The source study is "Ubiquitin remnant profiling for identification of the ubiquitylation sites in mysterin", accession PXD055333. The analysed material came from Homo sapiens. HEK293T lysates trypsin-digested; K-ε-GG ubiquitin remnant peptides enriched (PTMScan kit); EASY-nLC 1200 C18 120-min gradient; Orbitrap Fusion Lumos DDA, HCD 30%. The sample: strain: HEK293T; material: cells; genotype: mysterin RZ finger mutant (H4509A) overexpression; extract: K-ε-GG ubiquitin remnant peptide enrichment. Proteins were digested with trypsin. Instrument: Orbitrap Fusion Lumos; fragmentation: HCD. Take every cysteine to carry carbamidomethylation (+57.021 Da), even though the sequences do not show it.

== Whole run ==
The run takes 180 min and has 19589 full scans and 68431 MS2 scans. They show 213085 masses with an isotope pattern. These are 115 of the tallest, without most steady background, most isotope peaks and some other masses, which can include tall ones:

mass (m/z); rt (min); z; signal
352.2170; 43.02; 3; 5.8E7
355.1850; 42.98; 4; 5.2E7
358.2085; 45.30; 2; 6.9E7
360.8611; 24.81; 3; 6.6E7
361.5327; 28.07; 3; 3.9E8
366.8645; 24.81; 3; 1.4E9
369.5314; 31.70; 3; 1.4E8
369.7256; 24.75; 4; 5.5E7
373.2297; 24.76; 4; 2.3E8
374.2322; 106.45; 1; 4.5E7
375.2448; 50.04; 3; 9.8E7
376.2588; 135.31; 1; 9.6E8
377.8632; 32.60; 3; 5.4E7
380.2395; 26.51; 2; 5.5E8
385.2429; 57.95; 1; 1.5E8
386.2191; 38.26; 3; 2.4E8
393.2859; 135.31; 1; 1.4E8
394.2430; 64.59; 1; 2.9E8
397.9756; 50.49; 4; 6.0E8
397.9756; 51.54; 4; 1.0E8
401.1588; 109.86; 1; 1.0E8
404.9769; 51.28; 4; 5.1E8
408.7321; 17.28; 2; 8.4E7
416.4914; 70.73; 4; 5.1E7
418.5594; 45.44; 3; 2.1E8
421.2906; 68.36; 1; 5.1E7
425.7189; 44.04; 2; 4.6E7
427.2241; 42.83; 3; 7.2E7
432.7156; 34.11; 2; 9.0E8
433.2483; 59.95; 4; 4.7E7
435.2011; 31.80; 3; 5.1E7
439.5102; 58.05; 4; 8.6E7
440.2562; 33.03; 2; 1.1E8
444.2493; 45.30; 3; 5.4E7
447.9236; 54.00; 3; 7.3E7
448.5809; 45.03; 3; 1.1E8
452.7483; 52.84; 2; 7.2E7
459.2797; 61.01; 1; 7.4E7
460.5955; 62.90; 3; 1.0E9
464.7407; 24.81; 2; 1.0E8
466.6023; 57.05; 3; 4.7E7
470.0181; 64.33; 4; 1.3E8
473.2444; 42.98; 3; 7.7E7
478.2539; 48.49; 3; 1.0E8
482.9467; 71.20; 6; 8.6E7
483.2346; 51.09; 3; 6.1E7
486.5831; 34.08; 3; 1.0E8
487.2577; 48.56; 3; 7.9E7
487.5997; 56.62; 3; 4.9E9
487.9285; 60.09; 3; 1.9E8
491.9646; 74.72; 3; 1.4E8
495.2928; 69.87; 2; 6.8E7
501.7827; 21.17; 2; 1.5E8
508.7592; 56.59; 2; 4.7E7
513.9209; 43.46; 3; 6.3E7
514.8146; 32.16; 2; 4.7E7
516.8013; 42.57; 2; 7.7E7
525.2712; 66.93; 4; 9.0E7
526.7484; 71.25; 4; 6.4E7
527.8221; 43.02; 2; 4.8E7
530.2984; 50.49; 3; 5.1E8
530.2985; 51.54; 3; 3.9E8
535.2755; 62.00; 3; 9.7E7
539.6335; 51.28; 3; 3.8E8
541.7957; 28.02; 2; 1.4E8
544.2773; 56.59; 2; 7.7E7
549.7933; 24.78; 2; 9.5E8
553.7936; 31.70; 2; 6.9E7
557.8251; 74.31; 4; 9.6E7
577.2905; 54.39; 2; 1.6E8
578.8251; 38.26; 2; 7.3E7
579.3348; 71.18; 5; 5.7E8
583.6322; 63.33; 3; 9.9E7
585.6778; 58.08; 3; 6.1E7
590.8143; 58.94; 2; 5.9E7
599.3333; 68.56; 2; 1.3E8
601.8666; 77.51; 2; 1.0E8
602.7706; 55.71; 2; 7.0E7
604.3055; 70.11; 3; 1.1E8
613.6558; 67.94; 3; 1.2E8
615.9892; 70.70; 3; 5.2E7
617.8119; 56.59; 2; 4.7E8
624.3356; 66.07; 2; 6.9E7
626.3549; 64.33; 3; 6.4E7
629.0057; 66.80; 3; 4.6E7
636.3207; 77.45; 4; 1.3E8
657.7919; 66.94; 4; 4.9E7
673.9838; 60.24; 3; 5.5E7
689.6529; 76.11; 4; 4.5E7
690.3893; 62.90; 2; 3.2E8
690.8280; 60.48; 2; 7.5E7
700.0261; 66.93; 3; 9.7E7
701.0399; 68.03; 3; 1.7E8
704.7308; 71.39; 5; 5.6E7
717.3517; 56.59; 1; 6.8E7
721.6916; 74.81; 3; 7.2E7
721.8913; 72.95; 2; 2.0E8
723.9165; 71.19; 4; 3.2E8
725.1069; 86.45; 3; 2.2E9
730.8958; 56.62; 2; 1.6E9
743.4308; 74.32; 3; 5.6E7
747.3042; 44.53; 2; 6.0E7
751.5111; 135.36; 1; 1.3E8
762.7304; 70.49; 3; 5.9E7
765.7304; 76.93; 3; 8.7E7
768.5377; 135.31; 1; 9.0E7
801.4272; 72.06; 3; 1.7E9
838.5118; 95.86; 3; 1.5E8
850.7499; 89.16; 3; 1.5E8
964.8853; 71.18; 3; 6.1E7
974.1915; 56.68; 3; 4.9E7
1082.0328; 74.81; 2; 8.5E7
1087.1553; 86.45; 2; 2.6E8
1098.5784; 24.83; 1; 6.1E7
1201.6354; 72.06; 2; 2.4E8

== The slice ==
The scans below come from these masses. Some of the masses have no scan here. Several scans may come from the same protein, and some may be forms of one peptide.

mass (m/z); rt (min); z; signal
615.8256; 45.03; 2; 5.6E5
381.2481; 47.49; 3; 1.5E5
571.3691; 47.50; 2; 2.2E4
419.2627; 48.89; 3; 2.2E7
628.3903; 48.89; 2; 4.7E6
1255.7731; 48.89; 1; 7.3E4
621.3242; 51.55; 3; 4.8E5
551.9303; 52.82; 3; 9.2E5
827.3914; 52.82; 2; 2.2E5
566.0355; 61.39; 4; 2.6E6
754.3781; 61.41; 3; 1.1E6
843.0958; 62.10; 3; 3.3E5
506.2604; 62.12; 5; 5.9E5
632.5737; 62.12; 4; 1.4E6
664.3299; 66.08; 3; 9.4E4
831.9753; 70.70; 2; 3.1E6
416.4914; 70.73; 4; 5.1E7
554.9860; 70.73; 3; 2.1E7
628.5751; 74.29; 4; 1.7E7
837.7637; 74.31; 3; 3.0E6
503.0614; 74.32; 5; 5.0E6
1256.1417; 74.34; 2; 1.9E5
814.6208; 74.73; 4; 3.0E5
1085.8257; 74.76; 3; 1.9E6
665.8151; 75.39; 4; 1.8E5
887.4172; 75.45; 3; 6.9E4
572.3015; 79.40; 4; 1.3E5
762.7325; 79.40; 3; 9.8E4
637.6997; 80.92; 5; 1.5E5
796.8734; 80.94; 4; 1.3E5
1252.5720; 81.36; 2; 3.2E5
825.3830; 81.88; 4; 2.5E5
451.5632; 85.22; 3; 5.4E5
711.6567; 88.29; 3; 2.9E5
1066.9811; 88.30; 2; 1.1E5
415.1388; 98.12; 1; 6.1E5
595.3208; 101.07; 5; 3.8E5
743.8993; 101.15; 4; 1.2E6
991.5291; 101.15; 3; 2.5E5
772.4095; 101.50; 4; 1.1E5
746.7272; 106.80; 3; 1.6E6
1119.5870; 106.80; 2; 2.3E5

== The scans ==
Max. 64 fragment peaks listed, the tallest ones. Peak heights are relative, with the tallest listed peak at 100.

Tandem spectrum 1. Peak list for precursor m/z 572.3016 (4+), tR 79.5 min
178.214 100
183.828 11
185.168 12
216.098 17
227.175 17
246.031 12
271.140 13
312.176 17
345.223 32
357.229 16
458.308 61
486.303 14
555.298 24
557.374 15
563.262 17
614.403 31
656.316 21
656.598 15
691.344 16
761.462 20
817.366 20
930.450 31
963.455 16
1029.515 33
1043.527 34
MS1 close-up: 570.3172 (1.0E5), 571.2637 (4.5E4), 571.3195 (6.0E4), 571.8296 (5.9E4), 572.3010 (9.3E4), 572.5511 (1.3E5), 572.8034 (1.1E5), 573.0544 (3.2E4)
Best match: M[Oxidation]CGNVK[GG]HLIQVDFGVLAVR (very likely)
From: E3 ubiquitin-protein ligase RNF213 (RNF213, Q63HN8)
Annotated peaks: [(271.140, "GNV internal"), (345.223, "y3"), (458.308, "y4"), (557.374, "y5"), (614.403, "y6"), (656.316, "b10 2+"), (761.462, "y7")]

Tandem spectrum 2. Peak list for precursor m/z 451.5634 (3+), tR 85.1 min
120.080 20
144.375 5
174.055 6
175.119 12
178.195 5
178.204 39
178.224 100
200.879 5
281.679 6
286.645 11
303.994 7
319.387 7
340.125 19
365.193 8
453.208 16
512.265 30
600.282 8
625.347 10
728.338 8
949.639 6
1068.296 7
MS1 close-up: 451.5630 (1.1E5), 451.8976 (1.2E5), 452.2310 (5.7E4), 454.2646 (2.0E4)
Best match: DSHIFQLFW[Trp->Kynurenin]R (very likely)
From: E3 ubiquitin-protein ligase RNF213 (RNF213, Q63HN8)
Annotated peaks: [(120.080, "immonium F"), (175.119, "y1"), (340.125, "b3"), (365.193, "y2"), (453.208, "b4"), (512.265, "y3"), (600.282, "b5"), (625.347, "y4"), (728.338, "b6")]

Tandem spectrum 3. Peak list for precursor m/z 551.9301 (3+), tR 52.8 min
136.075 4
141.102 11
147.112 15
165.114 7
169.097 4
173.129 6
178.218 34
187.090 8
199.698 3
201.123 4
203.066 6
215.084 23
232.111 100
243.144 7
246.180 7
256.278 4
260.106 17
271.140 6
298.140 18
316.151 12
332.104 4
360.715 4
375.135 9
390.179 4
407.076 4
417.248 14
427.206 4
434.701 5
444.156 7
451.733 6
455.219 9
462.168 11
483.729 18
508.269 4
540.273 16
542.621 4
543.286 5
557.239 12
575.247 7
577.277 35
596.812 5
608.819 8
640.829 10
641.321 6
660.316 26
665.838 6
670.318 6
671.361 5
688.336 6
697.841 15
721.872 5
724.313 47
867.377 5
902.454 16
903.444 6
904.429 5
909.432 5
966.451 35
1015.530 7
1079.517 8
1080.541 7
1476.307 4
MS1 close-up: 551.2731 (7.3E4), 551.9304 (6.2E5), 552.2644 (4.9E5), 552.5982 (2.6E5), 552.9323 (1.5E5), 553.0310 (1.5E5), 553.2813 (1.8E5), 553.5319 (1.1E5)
Best match: CVDSLLK[GG]M[Oxidation]CGNVK (near certain)
From: E3 ubiquitin-protein ligase RNF213 (RNF213, Q63HN8)
Annotated peaks: [(147.112, "y1"), (173.129, "SL-CO internal"), (201.123, "SL internal"), (203.066, "DS internal"), (232.111, "a2"), (246.180, "y2"), (260.106, "b2"), (271.140, "GNV internal"), (298.140, "DSL-H2O internal"), (316.151, "DSL internal"), (332.104, "CGN internal"), (375.135, "b3"), (390.179, "K[GG]M[Oxidation] internal"), (417.248, "y4"), (444.156, "b4-H2O"), (451.733, "y7-CH4SO 2+"), (462.168, "b4"), (483.729, "y7 2+"), (508.269, "y8-CH4SO 2+"), (540.273, "y8 2+"), (557.239, "b5-H2O"), (575.247, "b5"), (577.277, "y5"), (596.812, "y9 2+"), (660.316, "y6-CH4SO"), (670.318, "b6-H2O"), (688.336, "b6"), (697.841, "y11 2+"), (724.313, "y6"), (902.454, "y7-CH4SO"), (966.451, "y7"), (1079.517, "y8")]

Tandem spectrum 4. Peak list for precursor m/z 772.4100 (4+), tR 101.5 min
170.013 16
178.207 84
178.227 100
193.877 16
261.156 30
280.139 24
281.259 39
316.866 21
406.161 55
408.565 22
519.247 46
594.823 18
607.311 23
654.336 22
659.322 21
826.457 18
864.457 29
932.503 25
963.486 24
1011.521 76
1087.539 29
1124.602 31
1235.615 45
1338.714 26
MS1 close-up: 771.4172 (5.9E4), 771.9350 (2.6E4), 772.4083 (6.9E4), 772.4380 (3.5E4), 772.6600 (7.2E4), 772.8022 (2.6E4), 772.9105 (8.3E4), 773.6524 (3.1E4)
Best match: LHQDLK[GG]SGEVTLAEIDVIFK[GG]DFVNK (toss-up)
From: E3 ubiquitin-protein ligase RNF213 (RNF213, Q63HN8), if the peptide is right
Annotated peaks: [(261.156, "y2"), (408.565, "y9 3+"), (607.311, "b5"), (864.457, "y6"), (1011.521, "y7"), (1124.602, "y8"), (1338.714, "y10")]

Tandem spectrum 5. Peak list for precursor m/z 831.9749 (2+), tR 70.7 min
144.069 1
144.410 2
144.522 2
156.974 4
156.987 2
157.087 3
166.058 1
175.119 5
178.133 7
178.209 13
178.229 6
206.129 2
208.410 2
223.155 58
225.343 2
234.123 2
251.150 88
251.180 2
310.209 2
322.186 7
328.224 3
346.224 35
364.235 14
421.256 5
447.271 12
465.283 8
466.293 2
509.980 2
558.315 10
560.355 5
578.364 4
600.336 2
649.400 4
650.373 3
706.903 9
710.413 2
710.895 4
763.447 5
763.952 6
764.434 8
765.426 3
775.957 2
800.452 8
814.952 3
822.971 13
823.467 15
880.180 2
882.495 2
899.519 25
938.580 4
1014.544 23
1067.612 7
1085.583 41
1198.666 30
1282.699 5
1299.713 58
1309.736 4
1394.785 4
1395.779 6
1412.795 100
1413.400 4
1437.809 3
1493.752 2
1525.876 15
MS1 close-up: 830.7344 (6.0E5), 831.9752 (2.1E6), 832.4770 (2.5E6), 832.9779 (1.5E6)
Best match: HLLTLADVK[GG]HVFR (near certain)
From: E3 ubiquitin-protein ligase RNF213 (RNF213, Q63HN8)
Annotated peaks: [(175.119, "y1"), (223.155, "a2"), (251.150, "b2"), (310.209, "LLT-H2O internal"), (322.186, "y2"), (328.224, "LLT internal"), (346.224, "b3-H2O"), (364.235, "b3"), (421.256, "y3"), (447.271, "b4-H2O"), (465.283, "b4"), (558.315, "y4"), (560.355, "b5-H2O"), (578.364, "b5"), (649.400, "b6"), (706.903, "y11 2+"), (763.447, "y12 2+"), (763.952, "y12 2+ 13C"), (764.434, "b7"), (800.452, "y5"), (822.971, "p-H2O 2+"), (823.467, "p-NH3 2+"), (882.495, "y6-NH3"), (899.519, "y6"), (1014.544, "y7"), (1085.583, "y8"), (1198.666, "y9"), (1282.699, "y10-NH3"), (1299.713, "y10"), (1394.785, "y11-H2O"), (1395.779, "y11-NH3"), (1412.795, "y11"), (1525.876, "y12")]

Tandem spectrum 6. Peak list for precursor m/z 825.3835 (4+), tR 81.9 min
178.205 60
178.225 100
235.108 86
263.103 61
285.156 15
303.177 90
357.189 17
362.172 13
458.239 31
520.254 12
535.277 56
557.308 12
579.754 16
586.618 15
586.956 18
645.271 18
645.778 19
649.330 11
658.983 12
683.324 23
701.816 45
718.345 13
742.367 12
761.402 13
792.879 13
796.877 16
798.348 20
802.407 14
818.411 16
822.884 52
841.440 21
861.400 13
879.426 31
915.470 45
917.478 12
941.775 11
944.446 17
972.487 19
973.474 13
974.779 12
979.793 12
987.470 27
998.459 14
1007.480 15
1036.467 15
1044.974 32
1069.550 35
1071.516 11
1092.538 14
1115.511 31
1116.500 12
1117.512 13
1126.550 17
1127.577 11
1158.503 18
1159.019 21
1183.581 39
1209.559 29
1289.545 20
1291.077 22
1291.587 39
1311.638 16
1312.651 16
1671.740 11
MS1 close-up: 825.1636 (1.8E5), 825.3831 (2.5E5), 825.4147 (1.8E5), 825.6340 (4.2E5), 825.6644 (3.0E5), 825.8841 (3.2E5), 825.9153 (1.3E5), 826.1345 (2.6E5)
Best match: DFVNK[GG]YTDLDSELK[GG]IMCTVDHQDQR (very likely)
From: E3 ubiquitin-protein ligase RNF213 (RNF213, Q63HN8)
Annotated peaks: [(235.108, "a2"), (263.103, "b2"), (303.177, "y2"), (357.189, "NK[GG] internal"), (362.172, "b3"), (520.254, "NK[GG]Y internal"), (579.754, "y9 2+"), (586.618, "y13 3+"), (586.956, "y13 3+ 13C"), (645.271, "y10 2+"), (645.778, "y10 2+ 13C"), (683.324, "y5"), (701.816, "y11 2+"), (718.345, "b5"), (798.348, "y6"), (822.884, "y12 2+"), (879.426, "y13 2+"), (941.775, "y21 3+"), (979.793, "y22 3+"), (987.470, "y15 2+"), (998.459, "y8"), (1036.467, "y16-NH3 2+"), (1044.974, "y16 2+"), (1158.503, "y9"), (1159.019, "y18 2+"), (1209.559, "y19 2+"), (1289.545, "y10"), (1291.077, "y20 2+"), (1291.587, "y20 2+ 13C")]

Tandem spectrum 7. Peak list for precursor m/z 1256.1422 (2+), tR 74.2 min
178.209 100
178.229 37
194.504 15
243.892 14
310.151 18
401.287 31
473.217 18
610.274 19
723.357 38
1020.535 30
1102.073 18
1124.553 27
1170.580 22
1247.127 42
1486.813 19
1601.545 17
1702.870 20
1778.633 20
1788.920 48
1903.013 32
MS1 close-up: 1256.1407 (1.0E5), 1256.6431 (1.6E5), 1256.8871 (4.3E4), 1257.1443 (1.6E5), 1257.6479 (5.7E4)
Best match: ATHYHLSSQVQEMAGK[GG]IDLLR (very likely)
From: E3 ubiquitin-protein ligase RNF213 (RNF213, Q63HN8)
Annotated peaks: [(310.151, "b3"), (401.287, "y3"), (473.217, "b4"), (610.274, "b5"), (723.357, "b6"), (1124.553, "b10"), (1247.127, "p-H2O 2+"), (1486.813, "y12"), (1788.920, "y15")]

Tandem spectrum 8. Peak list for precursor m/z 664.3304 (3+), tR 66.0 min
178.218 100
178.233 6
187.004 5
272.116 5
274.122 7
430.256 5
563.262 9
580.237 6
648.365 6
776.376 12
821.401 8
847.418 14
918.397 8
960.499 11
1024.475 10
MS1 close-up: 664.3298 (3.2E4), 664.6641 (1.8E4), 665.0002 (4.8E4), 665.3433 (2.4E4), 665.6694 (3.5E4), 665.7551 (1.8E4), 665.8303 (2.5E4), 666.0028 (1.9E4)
Best match: LCGTDEK[GG]ILANVTEDAK (very likely)
From: E3 ubiquitin-protein ligase RNF213 (RNF213, Q63HN8)
Annotated peaks: [(274.122, "b2"), (563.262, "y5"), (776.376, "y7"), (821.401, "b14-NH3 2+"), (847.418, "y8"), (918.397, "b7"), (960.499, "y9")]

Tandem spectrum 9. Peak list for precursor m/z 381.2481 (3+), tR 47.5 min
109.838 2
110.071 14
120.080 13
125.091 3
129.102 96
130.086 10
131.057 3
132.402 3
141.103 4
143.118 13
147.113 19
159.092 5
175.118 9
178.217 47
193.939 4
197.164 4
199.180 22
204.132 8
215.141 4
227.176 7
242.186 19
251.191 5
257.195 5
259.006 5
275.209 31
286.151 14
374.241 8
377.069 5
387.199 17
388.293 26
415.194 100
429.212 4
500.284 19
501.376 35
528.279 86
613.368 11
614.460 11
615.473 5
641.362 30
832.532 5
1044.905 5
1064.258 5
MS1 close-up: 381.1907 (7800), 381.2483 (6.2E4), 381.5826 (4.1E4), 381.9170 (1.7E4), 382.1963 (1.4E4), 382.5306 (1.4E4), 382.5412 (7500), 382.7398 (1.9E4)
Best match: REELLLLKK (near certain)
From: E3 ubiquitin-protein ligase RNF213 (RNF213, Q63HN8)
Annotated peaks: [(129.102, "y1-H2O"), (130.086, "y1-NH3"), (147.113, "y1"), (199.180, "LL-CO internal"), (227.176, "LL internal"), (242.186, "LK internal"), (251.191, "y4 2+"), (257.195, "y2-H2O"), (275.209, "y2"), (286.151, "b2"), (387.199, "a3"), (388.293, "y3"), (415.194, "b3"), (500.284, "a4"), (501.376, "y4"), (528.279, "b4"), (613.368, "a5"), (614.460, "y5"), (641.362, "b5")]

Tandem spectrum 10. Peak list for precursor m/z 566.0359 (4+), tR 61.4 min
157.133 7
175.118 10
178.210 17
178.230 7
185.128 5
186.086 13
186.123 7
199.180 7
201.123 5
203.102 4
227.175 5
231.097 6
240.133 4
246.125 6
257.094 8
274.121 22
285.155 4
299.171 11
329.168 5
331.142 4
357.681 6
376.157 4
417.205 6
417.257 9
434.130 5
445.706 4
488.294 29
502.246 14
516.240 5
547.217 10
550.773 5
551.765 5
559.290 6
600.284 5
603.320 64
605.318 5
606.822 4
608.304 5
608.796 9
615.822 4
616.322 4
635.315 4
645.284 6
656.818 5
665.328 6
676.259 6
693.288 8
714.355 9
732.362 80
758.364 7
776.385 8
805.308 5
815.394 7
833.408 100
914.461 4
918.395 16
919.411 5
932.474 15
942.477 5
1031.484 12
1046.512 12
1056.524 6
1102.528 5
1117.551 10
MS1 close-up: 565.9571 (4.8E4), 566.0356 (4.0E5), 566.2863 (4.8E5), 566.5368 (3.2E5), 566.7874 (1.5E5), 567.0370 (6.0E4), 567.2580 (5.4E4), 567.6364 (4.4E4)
Compared with scan 8, this peptide measures about 270.15 Da heavier. The peaks in common include scan 8's b2 and b7. Moved by the same mass: scan 8's y5 to 833.408 (y6 here), y7 to 1046.512 (y8 here), y8 to 1117.551 (y9 here).
Best match: LCGTDEK[GG]ILANVTEDAK[GG]R (very likely)
From: E3 ubiquitin-protein ligase RNF213 (RNF213, Q63HN8)
Annotated peaks: [(157.133, "LA-CO internal"), (175.118, "y1"), (185.128, "LA internal"), (186.086, "AN internal"), (199.180, "IL-CO internal"), (201.123, "VT internal"), (203.102, "TE-CO internal"), (227.175, "IL internal"), (231.097, "TE internal"), (246.125, "a2"), (274.121, "b2"), (285.155, "ANV internal"), (299.171, "LAN internal"), (331.142, "b3"), (357.681, "y5-H2O 2+"), (417.205, "y6 2+"), (417.257, "y2"), (434.130, "CGTD internal"), (488.294, "y3"), (516.240, "b8 2+"), (547.217, "b5"), (550.773, "y9-NH3 2+"), (559.290, "y9 2+"), (603.320, "y4"), (606.822, "y10-H2O 2+"), (608.304, "b10 2+"), (615.822, "y10 2+"), (616.322, "y10 2+ 13C"), (656.818, "b11-NH3 2+"), (665.328, "b11 2+"), (676.259, "b6"), (714.355, "y5-H2O"), (732.362, "y5"), (815.394, "y6-H2O"), (833.408, "y6"), (914.461, "y7-H2O"), (918.395, "b7"), (932.474, "y7"), (1031.484, "b8"), (1046.512, "y8"), (1117.551, "y9")]

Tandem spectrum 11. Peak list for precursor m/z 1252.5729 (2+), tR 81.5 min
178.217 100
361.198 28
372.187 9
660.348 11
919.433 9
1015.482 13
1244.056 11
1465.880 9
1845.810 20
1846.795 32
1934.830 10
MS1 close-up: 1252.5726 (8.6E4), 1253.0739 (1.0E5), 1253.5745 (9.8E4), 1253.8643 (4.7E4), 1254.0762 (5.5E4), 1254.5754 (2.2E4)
Best match: EK[GG]SLSPQDEQCAVEEALDWR (toss-up)
From: E3 ubiquitin-protein ligase RNF213 (RNF213, Q63HN8), if the peptide is right
Annotated peaks: [(361.198, "y2"), (372.187, "b2"), (660.348, "y5"), (1244.056, "p-NH3 2+"), (1845.810, "y15")]

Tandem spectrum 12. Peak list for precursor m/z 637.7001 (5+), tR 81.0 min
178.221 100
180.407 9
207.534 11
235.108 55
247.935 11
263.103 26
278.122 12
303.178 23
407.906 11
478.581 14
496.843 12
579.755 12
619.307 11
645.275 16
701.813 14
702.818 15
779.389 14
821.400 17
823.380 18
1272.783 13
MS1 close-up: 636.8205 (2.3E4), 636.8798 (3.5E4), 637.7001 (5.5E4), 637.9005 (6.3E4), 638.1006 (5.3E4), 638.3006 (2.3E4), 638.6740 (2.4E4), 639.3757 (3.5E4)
Best match: DFVNK[GG]YTDLDSELKIMCTVDHQDQR (long shot) / DFVNKYTDLDSELK[GG]IMCTVDHQDQR (long shot)
From: E3 ubiquitin-protein ligase RNF213 (RNF213, Q63HN8), if the peptide is right
Annotated peaks (first sequence): [(235.108, "a2"), (263.103, "b2"), (303.178, "y2"), (579.755, "y9 2+"), (645.275, "y10 2+"), (701.813, "y11 2+")]

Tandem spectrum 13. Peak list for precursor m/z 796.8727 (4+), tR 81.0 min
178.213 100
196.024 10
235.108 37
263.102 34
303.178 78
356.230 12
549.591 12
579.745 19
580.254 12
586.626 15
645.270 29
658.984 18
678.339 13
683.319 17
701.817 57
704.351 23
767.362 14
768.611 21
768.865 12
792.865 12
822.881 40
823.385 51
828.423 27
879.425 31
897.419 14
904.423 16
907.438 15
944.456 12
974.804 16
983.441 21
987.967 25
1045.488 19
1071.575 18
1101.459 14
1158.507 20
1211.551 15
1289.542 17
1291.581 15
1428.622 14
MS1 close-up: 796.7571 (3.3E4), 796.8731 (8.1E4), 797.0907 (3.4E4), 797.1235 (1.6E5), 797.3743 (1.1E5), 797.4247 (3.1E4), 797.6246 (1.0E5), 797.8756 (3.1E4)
Against scan 6, this peptide measures about 114.04 Da lighter. The peaks in common include scan 6's y9, y9 2+, y10, y10 2+, y11 2+, y12 2+, y13 2+ and y13 3+.
Best match: DFVNKYTDLDSELK[GG]IMCTVDHQDQR (near certain)
From: E3 ubiquitin-protein ligase RNF213 (RNF213, Q63HN8)
Annotated peaks: [(235.108, "a2"), (263.102, "b2"), (303.178, "y2"), (356.230, "LK[GG] internal"), (579.745, "y9 2+"), (586.626, "y13 3+"), (645.270, "y10 2+"), (683.319, "y5"), (701.817, "y11 2+"), (767.362, "b6"), (822.881, "y12 2+"), (823.385, "y12 2+ 13C"), (879.425, "y13 2+"), (897.419, "y7"), (974.804, "y23 3+"), (983.441, "b8"), (1158.507, "y9"), (1211.551, "b10"), (1289.542, "y10")]

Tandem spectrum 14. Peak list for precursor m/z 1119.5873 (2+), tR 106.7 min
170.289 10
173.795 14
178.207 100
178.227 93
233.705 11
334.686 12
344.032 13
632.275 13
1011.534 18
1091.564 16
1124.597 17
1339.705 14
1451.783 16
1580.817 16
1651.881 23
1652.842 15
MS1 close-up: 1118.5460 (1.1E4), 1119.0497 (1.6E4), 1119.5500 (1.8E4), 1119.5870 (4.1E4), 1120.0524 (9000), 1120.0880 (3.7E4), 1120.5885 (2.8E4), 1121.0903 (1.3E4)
Best match: SGEVTLAEIDVIFK[GG]DFVNK (likely) / SGEVTLAEIDVIFKDFVNK[GG] (long shot)
From: E3 ubiquitin-protein ligase RNF213 (RNF213, Q63HN8)
Annotated peaks (first sequence): [(1011.534, "y7"), (1124.597, "y8"), (1451.783, "y11"), (1580.817, "y12"), (1651.881, "y13")]

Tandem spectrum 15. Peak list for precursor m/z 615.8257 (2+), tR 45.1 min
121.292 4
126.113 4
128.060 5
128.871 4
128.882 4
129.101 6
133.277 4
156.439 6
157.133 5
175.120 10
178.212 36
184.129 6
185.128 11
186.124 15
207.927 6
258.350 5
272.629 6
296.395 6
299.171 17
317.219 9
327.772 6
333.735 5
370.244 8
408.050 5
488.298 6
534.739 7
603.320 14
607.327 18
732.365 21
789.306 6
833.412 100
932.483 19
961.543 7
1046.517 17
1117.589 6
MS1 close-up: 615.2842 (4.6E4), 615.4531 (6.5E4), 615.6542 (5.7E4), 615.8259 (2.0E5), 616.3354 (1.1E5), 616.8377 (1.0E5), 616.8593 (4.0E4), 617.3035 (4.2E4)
Against scan 10, the neutral mass is about 1030.48 Da lighter. Recurring here: that scan's y1, y3, y4, y5, y6, y7 and y8.
Best match: LANVTEDAK[GG]R (near certain)
From: E3 ubiquitin-protein ligase RNF213 (RNF213, Q63HN8)
Annotated peaks: [(157.133, "a2"), (175.120, "y1"), (185.128, "b2"), (299.171, "b3"), (488.298, "y3"), (603.320, "y4"), (732.365, "y5"), (833.412, "y6"), (932.483, "y7"), (1046.517, "y8")]

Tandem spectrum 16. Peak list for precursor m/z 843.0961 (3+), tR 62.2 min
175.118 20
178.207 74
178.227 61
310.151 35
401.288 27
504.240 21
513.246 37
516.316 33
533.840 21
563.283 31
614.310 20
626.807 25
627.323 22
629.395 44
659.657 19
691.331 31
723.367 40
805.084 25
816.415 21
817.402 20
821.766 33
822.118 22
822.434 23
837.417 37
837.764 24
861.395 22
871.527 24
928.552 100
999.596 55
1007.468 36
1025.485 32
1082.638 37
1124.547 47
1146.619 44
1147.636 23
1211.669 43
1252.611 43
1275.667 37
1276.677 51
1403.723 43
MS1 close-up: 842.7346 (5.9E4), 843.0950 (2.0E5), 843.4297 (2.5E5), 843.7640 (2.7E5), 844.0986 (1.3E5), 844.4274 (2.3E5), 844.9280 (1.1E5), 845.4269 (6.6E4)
Relative to scan 7, this peptide measures about 16.00 Da heavier. Recurring here: scan 7's b3, b6, b10 and y3.
Best match: ATHYHLSSQVQEM[Oxidation]AGK[GG]IDLLR (near certain)
From: E3 ubiquitin-protein ligase RNF213 (RNF213, Q63HN8)
Annotated peaks: [(175.118, "y1"), (310.151, "b3"), (401.288, "y3"), (504.240, "b9-H2O 2+"), (513.246, "b9 2+"), (516.316, "y4"), (626.807, "b11 2+"), (629.395, "y5"), (691.331, "b12 2+"), (723.367, "b6"), (821.766, "p-CH4SO 3+"), (837.417, "p-NH3 3+"), (871.527, "y6"), (928.552, "y7"), (999.596, "y8"), (1007.468, "b9-H2O"), (1025.485, "b9"), (1082.638, "y9-CH4SO"), (1124.547, "b10"), (1146.619, "y9"), (1211.669, "y10-CH4SO"), (1252.611, "b11"), (1275.667, "y10"), (1276.677, "y10 13C"), (1403.723, "y11")]

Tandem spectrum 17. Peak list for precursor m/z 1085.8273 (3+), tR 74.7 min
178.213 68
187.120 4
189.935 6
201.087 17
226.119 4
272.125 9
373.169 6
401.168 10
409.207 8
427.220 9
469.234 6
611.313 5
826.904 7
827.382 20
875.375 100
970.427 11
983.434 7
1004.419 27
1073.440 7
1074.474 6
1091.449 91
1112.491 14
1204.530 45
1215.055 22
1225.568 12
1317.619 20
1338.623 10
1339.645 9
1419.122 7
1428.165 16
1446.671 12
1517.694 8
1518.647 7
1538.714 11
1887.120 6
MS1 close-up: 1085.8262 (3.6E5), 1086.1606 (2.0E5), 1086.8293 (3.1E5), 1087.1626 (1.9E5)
Best match: EAAEPLSEPK[GG]EDQEAAELLSEPEEESER (very likely)
From: E3 ubiquitin-protein ligase RNF213 (RNF213, Q63HN8)
Annotated peaks: [(201.087, "b2"), (272.125, "b3"), (401.168, "b4"), (427.220, "EPLS internal"), (611.313, "b6"), (827.382, "b8"), (875.375, "y7"), (1004.419, "y8"), (1073.440, "y9-H2O"), (1091.449, "y9"), (1204.530, "y10"), (1215.055, "y20 2+"), (1317.619, "y11"), (1428.165, "y24 2+"), (1446.671, "y12"), (1517.694, "y13"), (1538.714, "b13")]

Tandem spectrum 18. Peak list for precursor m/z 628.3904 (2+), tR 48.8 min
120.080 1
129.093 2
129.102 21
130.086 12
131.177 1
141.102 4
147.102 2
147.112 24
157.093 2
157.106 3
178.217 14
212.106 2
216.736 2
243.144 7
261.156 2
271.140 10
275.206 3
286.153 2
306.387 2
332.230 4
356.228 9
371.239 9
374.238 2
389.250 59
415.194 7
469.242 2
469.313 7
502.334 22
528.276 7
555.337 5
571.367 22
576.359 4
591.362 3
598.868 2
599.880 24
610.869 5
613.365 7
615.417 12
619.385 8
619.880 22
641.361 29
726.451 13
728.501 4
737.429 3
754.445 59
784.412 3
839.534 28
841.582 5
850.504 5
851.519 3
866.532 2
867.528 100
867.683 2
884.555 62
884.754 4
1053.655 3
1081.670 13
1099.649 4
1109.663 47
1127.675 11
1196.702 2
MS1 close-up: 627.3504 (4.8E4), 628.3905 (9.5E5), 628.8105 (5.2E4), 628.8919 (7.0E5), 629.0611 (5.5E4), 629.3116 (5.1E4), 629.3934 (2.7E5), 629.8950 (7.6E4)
Relative to scan 9, the neutral mass is about 114.04 Da heavier. Shared peaks include that scan's b2, b3, b4, b5 and y1. Shifted by that mass: scan 9's y2 to 389.250, y3 to 502.334, y4 to 615.417, y5 to 728.501.
Best match: REELLLLK[GG]K (near certain)
From: E3 ubiquitin-protein ligase RNF213 (RNF213, Q63HN8)
Annotated peaks: [(129.102, "y1-H2O"), (130.086, "y1-NH3"), (147.112, "y1"), (286.153, "b2"), (356.228, "LK[GG] internal"), (371.239, "y2-H2O"), (389.250, "y2"), (415.194, "b3"), (469.313, "LLK[GG] internal"), (502.334, "y3"), (528.276, "b4"), (555.337, "b8 2+"), (613.365, "a5"), (615.417, "y4"), (619.385, "p-H2O 2+"), (619.880, "p-NH3 2+"), (641.361, "b5"), (726.451, "a6"), (728.501, "y5"), (754.445, "b6"), (839.534, "a7"), (841.582, "y6"), (850.504, "b7-NH3"), (867.528, "b7"), (1081.670, "a8"), (1109.663, "b8")]

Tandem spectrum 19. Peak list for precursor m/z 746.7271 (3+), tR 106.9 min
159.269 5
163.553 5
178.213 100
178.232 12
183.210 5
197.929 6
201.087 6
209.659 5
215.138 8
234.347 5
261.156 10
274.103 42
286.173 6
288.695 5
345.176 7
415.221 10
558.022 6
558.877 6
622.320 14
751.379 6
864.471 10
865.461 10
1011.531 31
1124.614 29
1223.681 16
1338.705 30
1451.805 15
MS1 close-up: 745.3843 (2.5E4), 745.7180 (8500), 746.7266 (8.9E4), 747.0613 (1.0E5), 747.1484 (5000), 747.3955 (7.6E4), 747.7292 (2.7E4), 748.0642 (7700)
Best match: SGEVTLAEIDVIFK[GG]DFVNK (near certain)
From: E3 ubiquitin-protein ligase RNF213 (RNF213, Q63HN8)
Annotated peaks: [(201.087, "AE internal"), (215.138, "TL internal"), (261.156, "y2"), (274.103, "b3"), (415.221, "TLAE internal"), (622.320, "y5"), (864.471, "y6"), (1011.531, "y7"), (1124.614, "y8"), (1223.681, "y9"), (1338.705, "y10"), (1451.805, "y11")]

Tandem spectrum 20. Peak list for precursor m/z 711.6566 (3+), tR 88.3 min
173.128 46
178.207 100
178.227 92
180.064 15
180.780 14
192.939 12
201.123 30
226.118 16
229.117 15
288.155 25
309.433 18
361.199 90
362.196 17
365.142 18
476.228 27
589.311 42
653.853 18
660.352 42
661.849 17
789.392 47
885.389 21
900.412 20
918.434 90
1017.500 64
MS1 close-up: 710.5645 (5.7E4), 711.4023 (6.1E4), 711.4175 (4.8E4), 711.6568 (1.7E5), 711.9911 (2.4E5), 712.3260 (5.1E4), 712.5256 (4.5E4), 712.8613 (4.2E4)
Best match: SLSPQDEQCAVEEALDWR (near certain)
From: E3 ubiquitin-protein ligase RNF213 (RNF213, Q63HN8)
Annotated peaks: [(173.128, "a2"), (201.123, "b2"), (226.118, "PQ internal"), (229.117, "VE internal"), (288.155, "b3"), (361.199, "y2"), (476.228, "y3"), (589.311, "y4"), (660.352, "y5"), (789.392, "y6"), (885.389, "b8"), (900.412, "y7-H2O"), (918.434, "y7"), (1017.500, "y8")]

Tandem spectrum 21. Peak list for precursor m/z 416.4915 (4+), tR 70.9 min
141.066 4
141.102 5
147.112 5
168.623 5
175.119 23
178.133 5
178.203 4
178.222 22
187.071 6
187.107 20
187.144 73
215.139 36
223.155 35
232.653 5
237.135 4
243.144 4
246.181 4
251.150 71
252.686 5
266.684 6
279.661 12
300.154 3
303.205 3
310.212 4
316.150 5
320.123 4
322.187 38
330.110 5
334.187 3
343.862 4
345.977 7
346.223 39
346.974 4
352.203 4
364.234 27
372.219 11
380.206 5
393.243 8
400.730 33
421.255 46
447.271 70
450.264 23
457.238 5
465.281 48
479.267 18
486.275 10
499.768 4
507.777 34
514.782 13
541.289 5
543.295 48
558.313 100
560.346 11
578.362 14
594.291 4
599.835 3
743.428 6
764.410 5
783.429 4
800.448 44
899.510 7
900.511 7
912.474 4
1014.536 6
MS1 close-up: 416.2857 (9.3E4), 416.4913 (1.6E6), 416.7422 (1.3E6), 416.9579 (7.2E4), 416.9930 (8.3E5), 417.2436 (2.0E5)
Same neutral mass as scan 5, at another charge and at about the same time. The peaks in common include scan 5's b3, b4, b5, y1, y2, y3, y4 and y5.
Best match: HLLTLADVK[GG]HVFR (near certain)
From: E3 ubiquitin-protein ligase RNF213 (RNF213, Q63HN8)
Annotated peaks: [(175.119, "y1"), (187.071, "AD internal"), (187.144, "LT-CO internal"), (215.139, "LT internal"), (223.155, "a2"), (237.135, "HV internal"), (251.150, "b2"), (279.661, "y4 2+"), (300.154, "LAD internal"), (322.187, "y2"), (346.223, "b3-H2O"), (364.234, "b3"), (380.206, "K[GG]H internal"), (400.730, "y5 2+"), (421.255, "y3"), (447.271, "b4-H2O"), (450.264, "y6 2+"), (457.238, "DVK[GG] internal"), (465.281, "b4"), (507.777, "y7 2+"), (541.289, "y4-NH3"), (543.295, "y8 2+"), (558.313, "y4"), (578.362, "b5"), (599.835, "y9 2+"), (783.429, "y5-NH3"), (800.448, "y5")]

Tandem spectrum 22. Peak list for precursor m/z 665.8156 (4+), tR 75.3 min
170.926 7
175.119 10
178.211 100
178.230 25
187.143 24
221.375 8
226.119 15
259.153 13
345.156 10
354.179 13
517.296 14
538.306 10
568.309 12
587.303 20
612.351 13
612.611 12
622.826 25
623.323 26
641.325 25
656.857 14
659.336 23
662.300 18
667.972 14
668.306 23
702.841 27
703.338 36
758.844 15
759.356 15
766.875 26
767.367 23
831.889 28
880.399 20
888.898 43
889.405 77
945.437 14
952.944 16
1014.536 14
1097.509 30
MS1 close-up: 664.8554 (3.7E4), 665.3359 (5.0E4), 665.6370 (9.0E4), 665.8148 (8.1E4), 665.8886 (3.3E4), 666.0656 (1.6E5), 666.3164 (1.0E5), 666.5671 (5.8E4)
Best match: EK[GG]SLSPQDEQCAVEEALDWRR (very likely)
From: E3 ubiquitin-protein ligase RNF213 (RNF213, Q63HN8)
Annotated peaks: [(175.119, "y1"), (259.153, "y3 2+"), (354.179, "b2-H2O"), (517.296, "y3"), (587.303, "y9 2+"), (622.826, "y10 2+"), (623.323, "y10 2+ 13C"), (641.325, "b5-H2O"), (659.336, "b5"), (667.972, "y16 3+"), (668.306, "y16 3+ 13C"), (702.841, "y11 2+"), (703.338, "y11 2+ 13C"), (766.875, "y12 2+"), (880.399, "y14-NH3 2+"), (888.898, "y14 2+"), (889.405, "y14 2+ 13C"), (952.944, "y15 2+")]

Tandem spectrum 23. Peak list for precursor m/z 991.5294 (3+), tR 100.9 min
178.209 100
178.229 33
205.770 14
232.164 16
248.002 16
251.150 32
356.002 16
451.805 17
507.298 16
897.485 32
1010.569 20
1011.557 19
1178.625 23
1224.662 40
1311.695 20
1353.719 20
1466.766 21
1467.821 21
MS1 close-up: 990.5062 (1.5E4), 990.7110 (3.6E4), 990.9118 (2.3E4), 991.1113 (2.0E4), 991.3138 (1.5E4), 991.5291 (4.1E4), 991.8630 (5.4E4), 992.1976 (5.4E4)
Best match: LHQDLK[GG]SGEVTLAEIDVIFKDFVNK (very likely)
From: E3 ubiquitin-protein ligase RNF213 (RNF213, Q63HN8)
Annotated peaks: [(251.150, "b2"), (507.298, "y4"), (897.485, "y7"), (1010.569, "y8"), (1224.662, "y10")]

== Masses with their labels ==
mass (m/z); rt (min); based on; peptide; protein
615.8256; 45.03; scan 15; LANVTEDAK[GG]R; RNF213
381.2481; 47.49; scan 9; REELLLLKK; RNF213
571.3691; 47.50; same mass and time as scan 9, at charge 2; REELLLLKK; RNF213
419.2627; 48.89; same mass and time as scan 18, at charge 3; REELLLLK[GG]K; RNF213
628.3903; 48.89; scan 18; REELLLLK[GG]K; RNF213
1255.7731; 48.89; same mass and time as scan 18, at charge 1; REELLLLK[GG]K; RNF213
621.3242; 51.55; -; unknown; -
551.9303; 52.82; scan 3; CVDSLLK[GG]M[Oxidation]CGNVK; RNF213
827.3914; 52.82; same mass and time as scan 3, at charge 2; CVDSLLK[GG]M[Oxidation]CGNVK; RNF213
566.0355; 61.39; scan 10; LCGTDEK[GG]ILANVTEDAK[GG]R; RNF213
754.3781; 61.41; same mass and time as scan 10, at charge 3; LCGTDEK[GG]ILANVTEDAK[GG]R; RNF213
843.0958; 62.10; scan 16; ATHYHLSSQVQEM[Oxidation]AGK[GG]IDLLR; RNF213
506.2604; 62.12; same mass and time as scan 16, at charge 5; ATHYHLSSQVQEM[Oxidation]AGK[GG]IDLLR; RNF213
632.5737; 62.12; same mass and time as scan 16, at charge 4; ATHYHLSSQVQEM[Oxidation]AGK[GG]IDLLR; RNF213
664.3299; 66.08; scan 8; LCGTDEK[GG]ILANVTEDAK; RNF213
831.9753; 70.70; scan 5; HLLTLADVK[GG]HVFR; RNF213
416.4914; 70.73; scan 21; HLLTLADVK[GG]HVFR; RNF213
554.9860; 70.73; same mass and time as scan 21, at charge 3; HLLTLADVK[GG]HVFR; RNF213
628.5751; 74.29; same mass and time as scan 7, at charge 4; ATHYHLSSQVQEMAGK[GG]IDLLR; RNF213
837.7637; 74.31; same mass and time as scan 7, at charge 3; ATHYHLSSQVQEMAGK[GG]IDLLR; RNF213
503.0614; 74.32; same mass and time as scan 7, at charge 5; ATHYHLSSQVQEMAGK[GG]IDLLR; RNF213
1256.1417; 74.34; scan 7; ATHYHLSSQVQEMAGK[GG]IDLLR; RNF213
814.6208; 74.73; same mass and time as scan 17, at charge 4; EAAEPLSEPK[GG]EDQEAAELLSEPEEESER; RNF213
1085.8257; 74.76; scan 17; EAAEPLSEPK[GG]EDQEAAELLSEPEEESER; RNF213
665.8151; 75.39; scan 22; EK[GG]SLSPQDEQCAVEEALDWRR; RNF213
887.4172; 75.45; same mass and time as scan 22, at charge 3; EK[GG]SLSPQDEQCAVEEALDWRR; RNF213
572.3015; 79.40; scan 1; M[Oxidation]CGNVK[GG]HLIQVDFGVLAVR; RNF213
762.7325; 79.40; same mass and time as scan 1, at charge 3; M[Oxidation]CGNVK[GG]HLIQVDFGVLAVR; RNF213
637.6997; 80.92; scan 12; DFVNK[GG]YTDLDSELKIMCTVDHQDQR (only a guess); RNF213, if the peptide is right
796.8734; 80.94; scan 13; DFVNKYTDLDSELK[GG]IMCTVDHQDQR; RNF213
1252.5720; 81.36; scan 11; EK[GG]SLSPQDEQCAVEEALDWR (uncertain); RNF213, if the peptide is right
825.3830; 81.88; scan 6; DFVNK[GG]YTDLDSELK[GG]IMCTVDHQDQR; RNF213
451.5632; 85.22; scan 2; DSHIFQLFW[Trp->Kynurenin]R; RNF213
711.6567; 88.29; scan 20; SLSPQDEQCAVEEALDWR; RNF213
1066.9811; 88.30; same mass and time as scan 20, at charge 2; SLSPQDEQCAVEEALDWR; RNF213
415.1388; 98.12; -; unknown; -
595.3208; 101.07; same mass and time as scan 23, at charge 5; LHQDLK[GG]SGEVTLAEIDVIFKDFVNK; RNF213
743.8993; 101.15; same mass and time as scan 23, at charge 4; LHQDLK[GG]SGEVTLAEIDVIFKDFVNK; RNF213
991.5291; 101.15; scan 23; LHQDLK[GG]SGEVTLAEIDVIFKDFVNK; RNF213
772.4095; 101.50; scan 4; LHQDLK[GG]SGEVTLAEIDVIFK[GG]DFVNK (only a guess); RNF213, if the peptide is right
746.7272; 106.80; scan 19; SGEVTLAEIDVIFK[GG]DFVNK; RNF213
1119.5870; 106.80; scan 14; SGEVTLAEIDVIFK[GG]DFVNK (site uncertain); RNF213

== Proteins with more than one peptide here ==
- Scans 1, 2, 3, 5, 6, 7, 8, 9, 10, 13, 14, 15, 16, 17, 18, 19, 20, 21, 22 and 23: 15 peptides of E3 ubiquitin-protein ligase RNF213 (RNF213, Q63HN8). These scans cover residues 1050-1080, 1124-1152, 1156-1181, 1208-1266 and 1289-1333 of its 5207 residues. Scans 4, 11 and 12 may belong here too.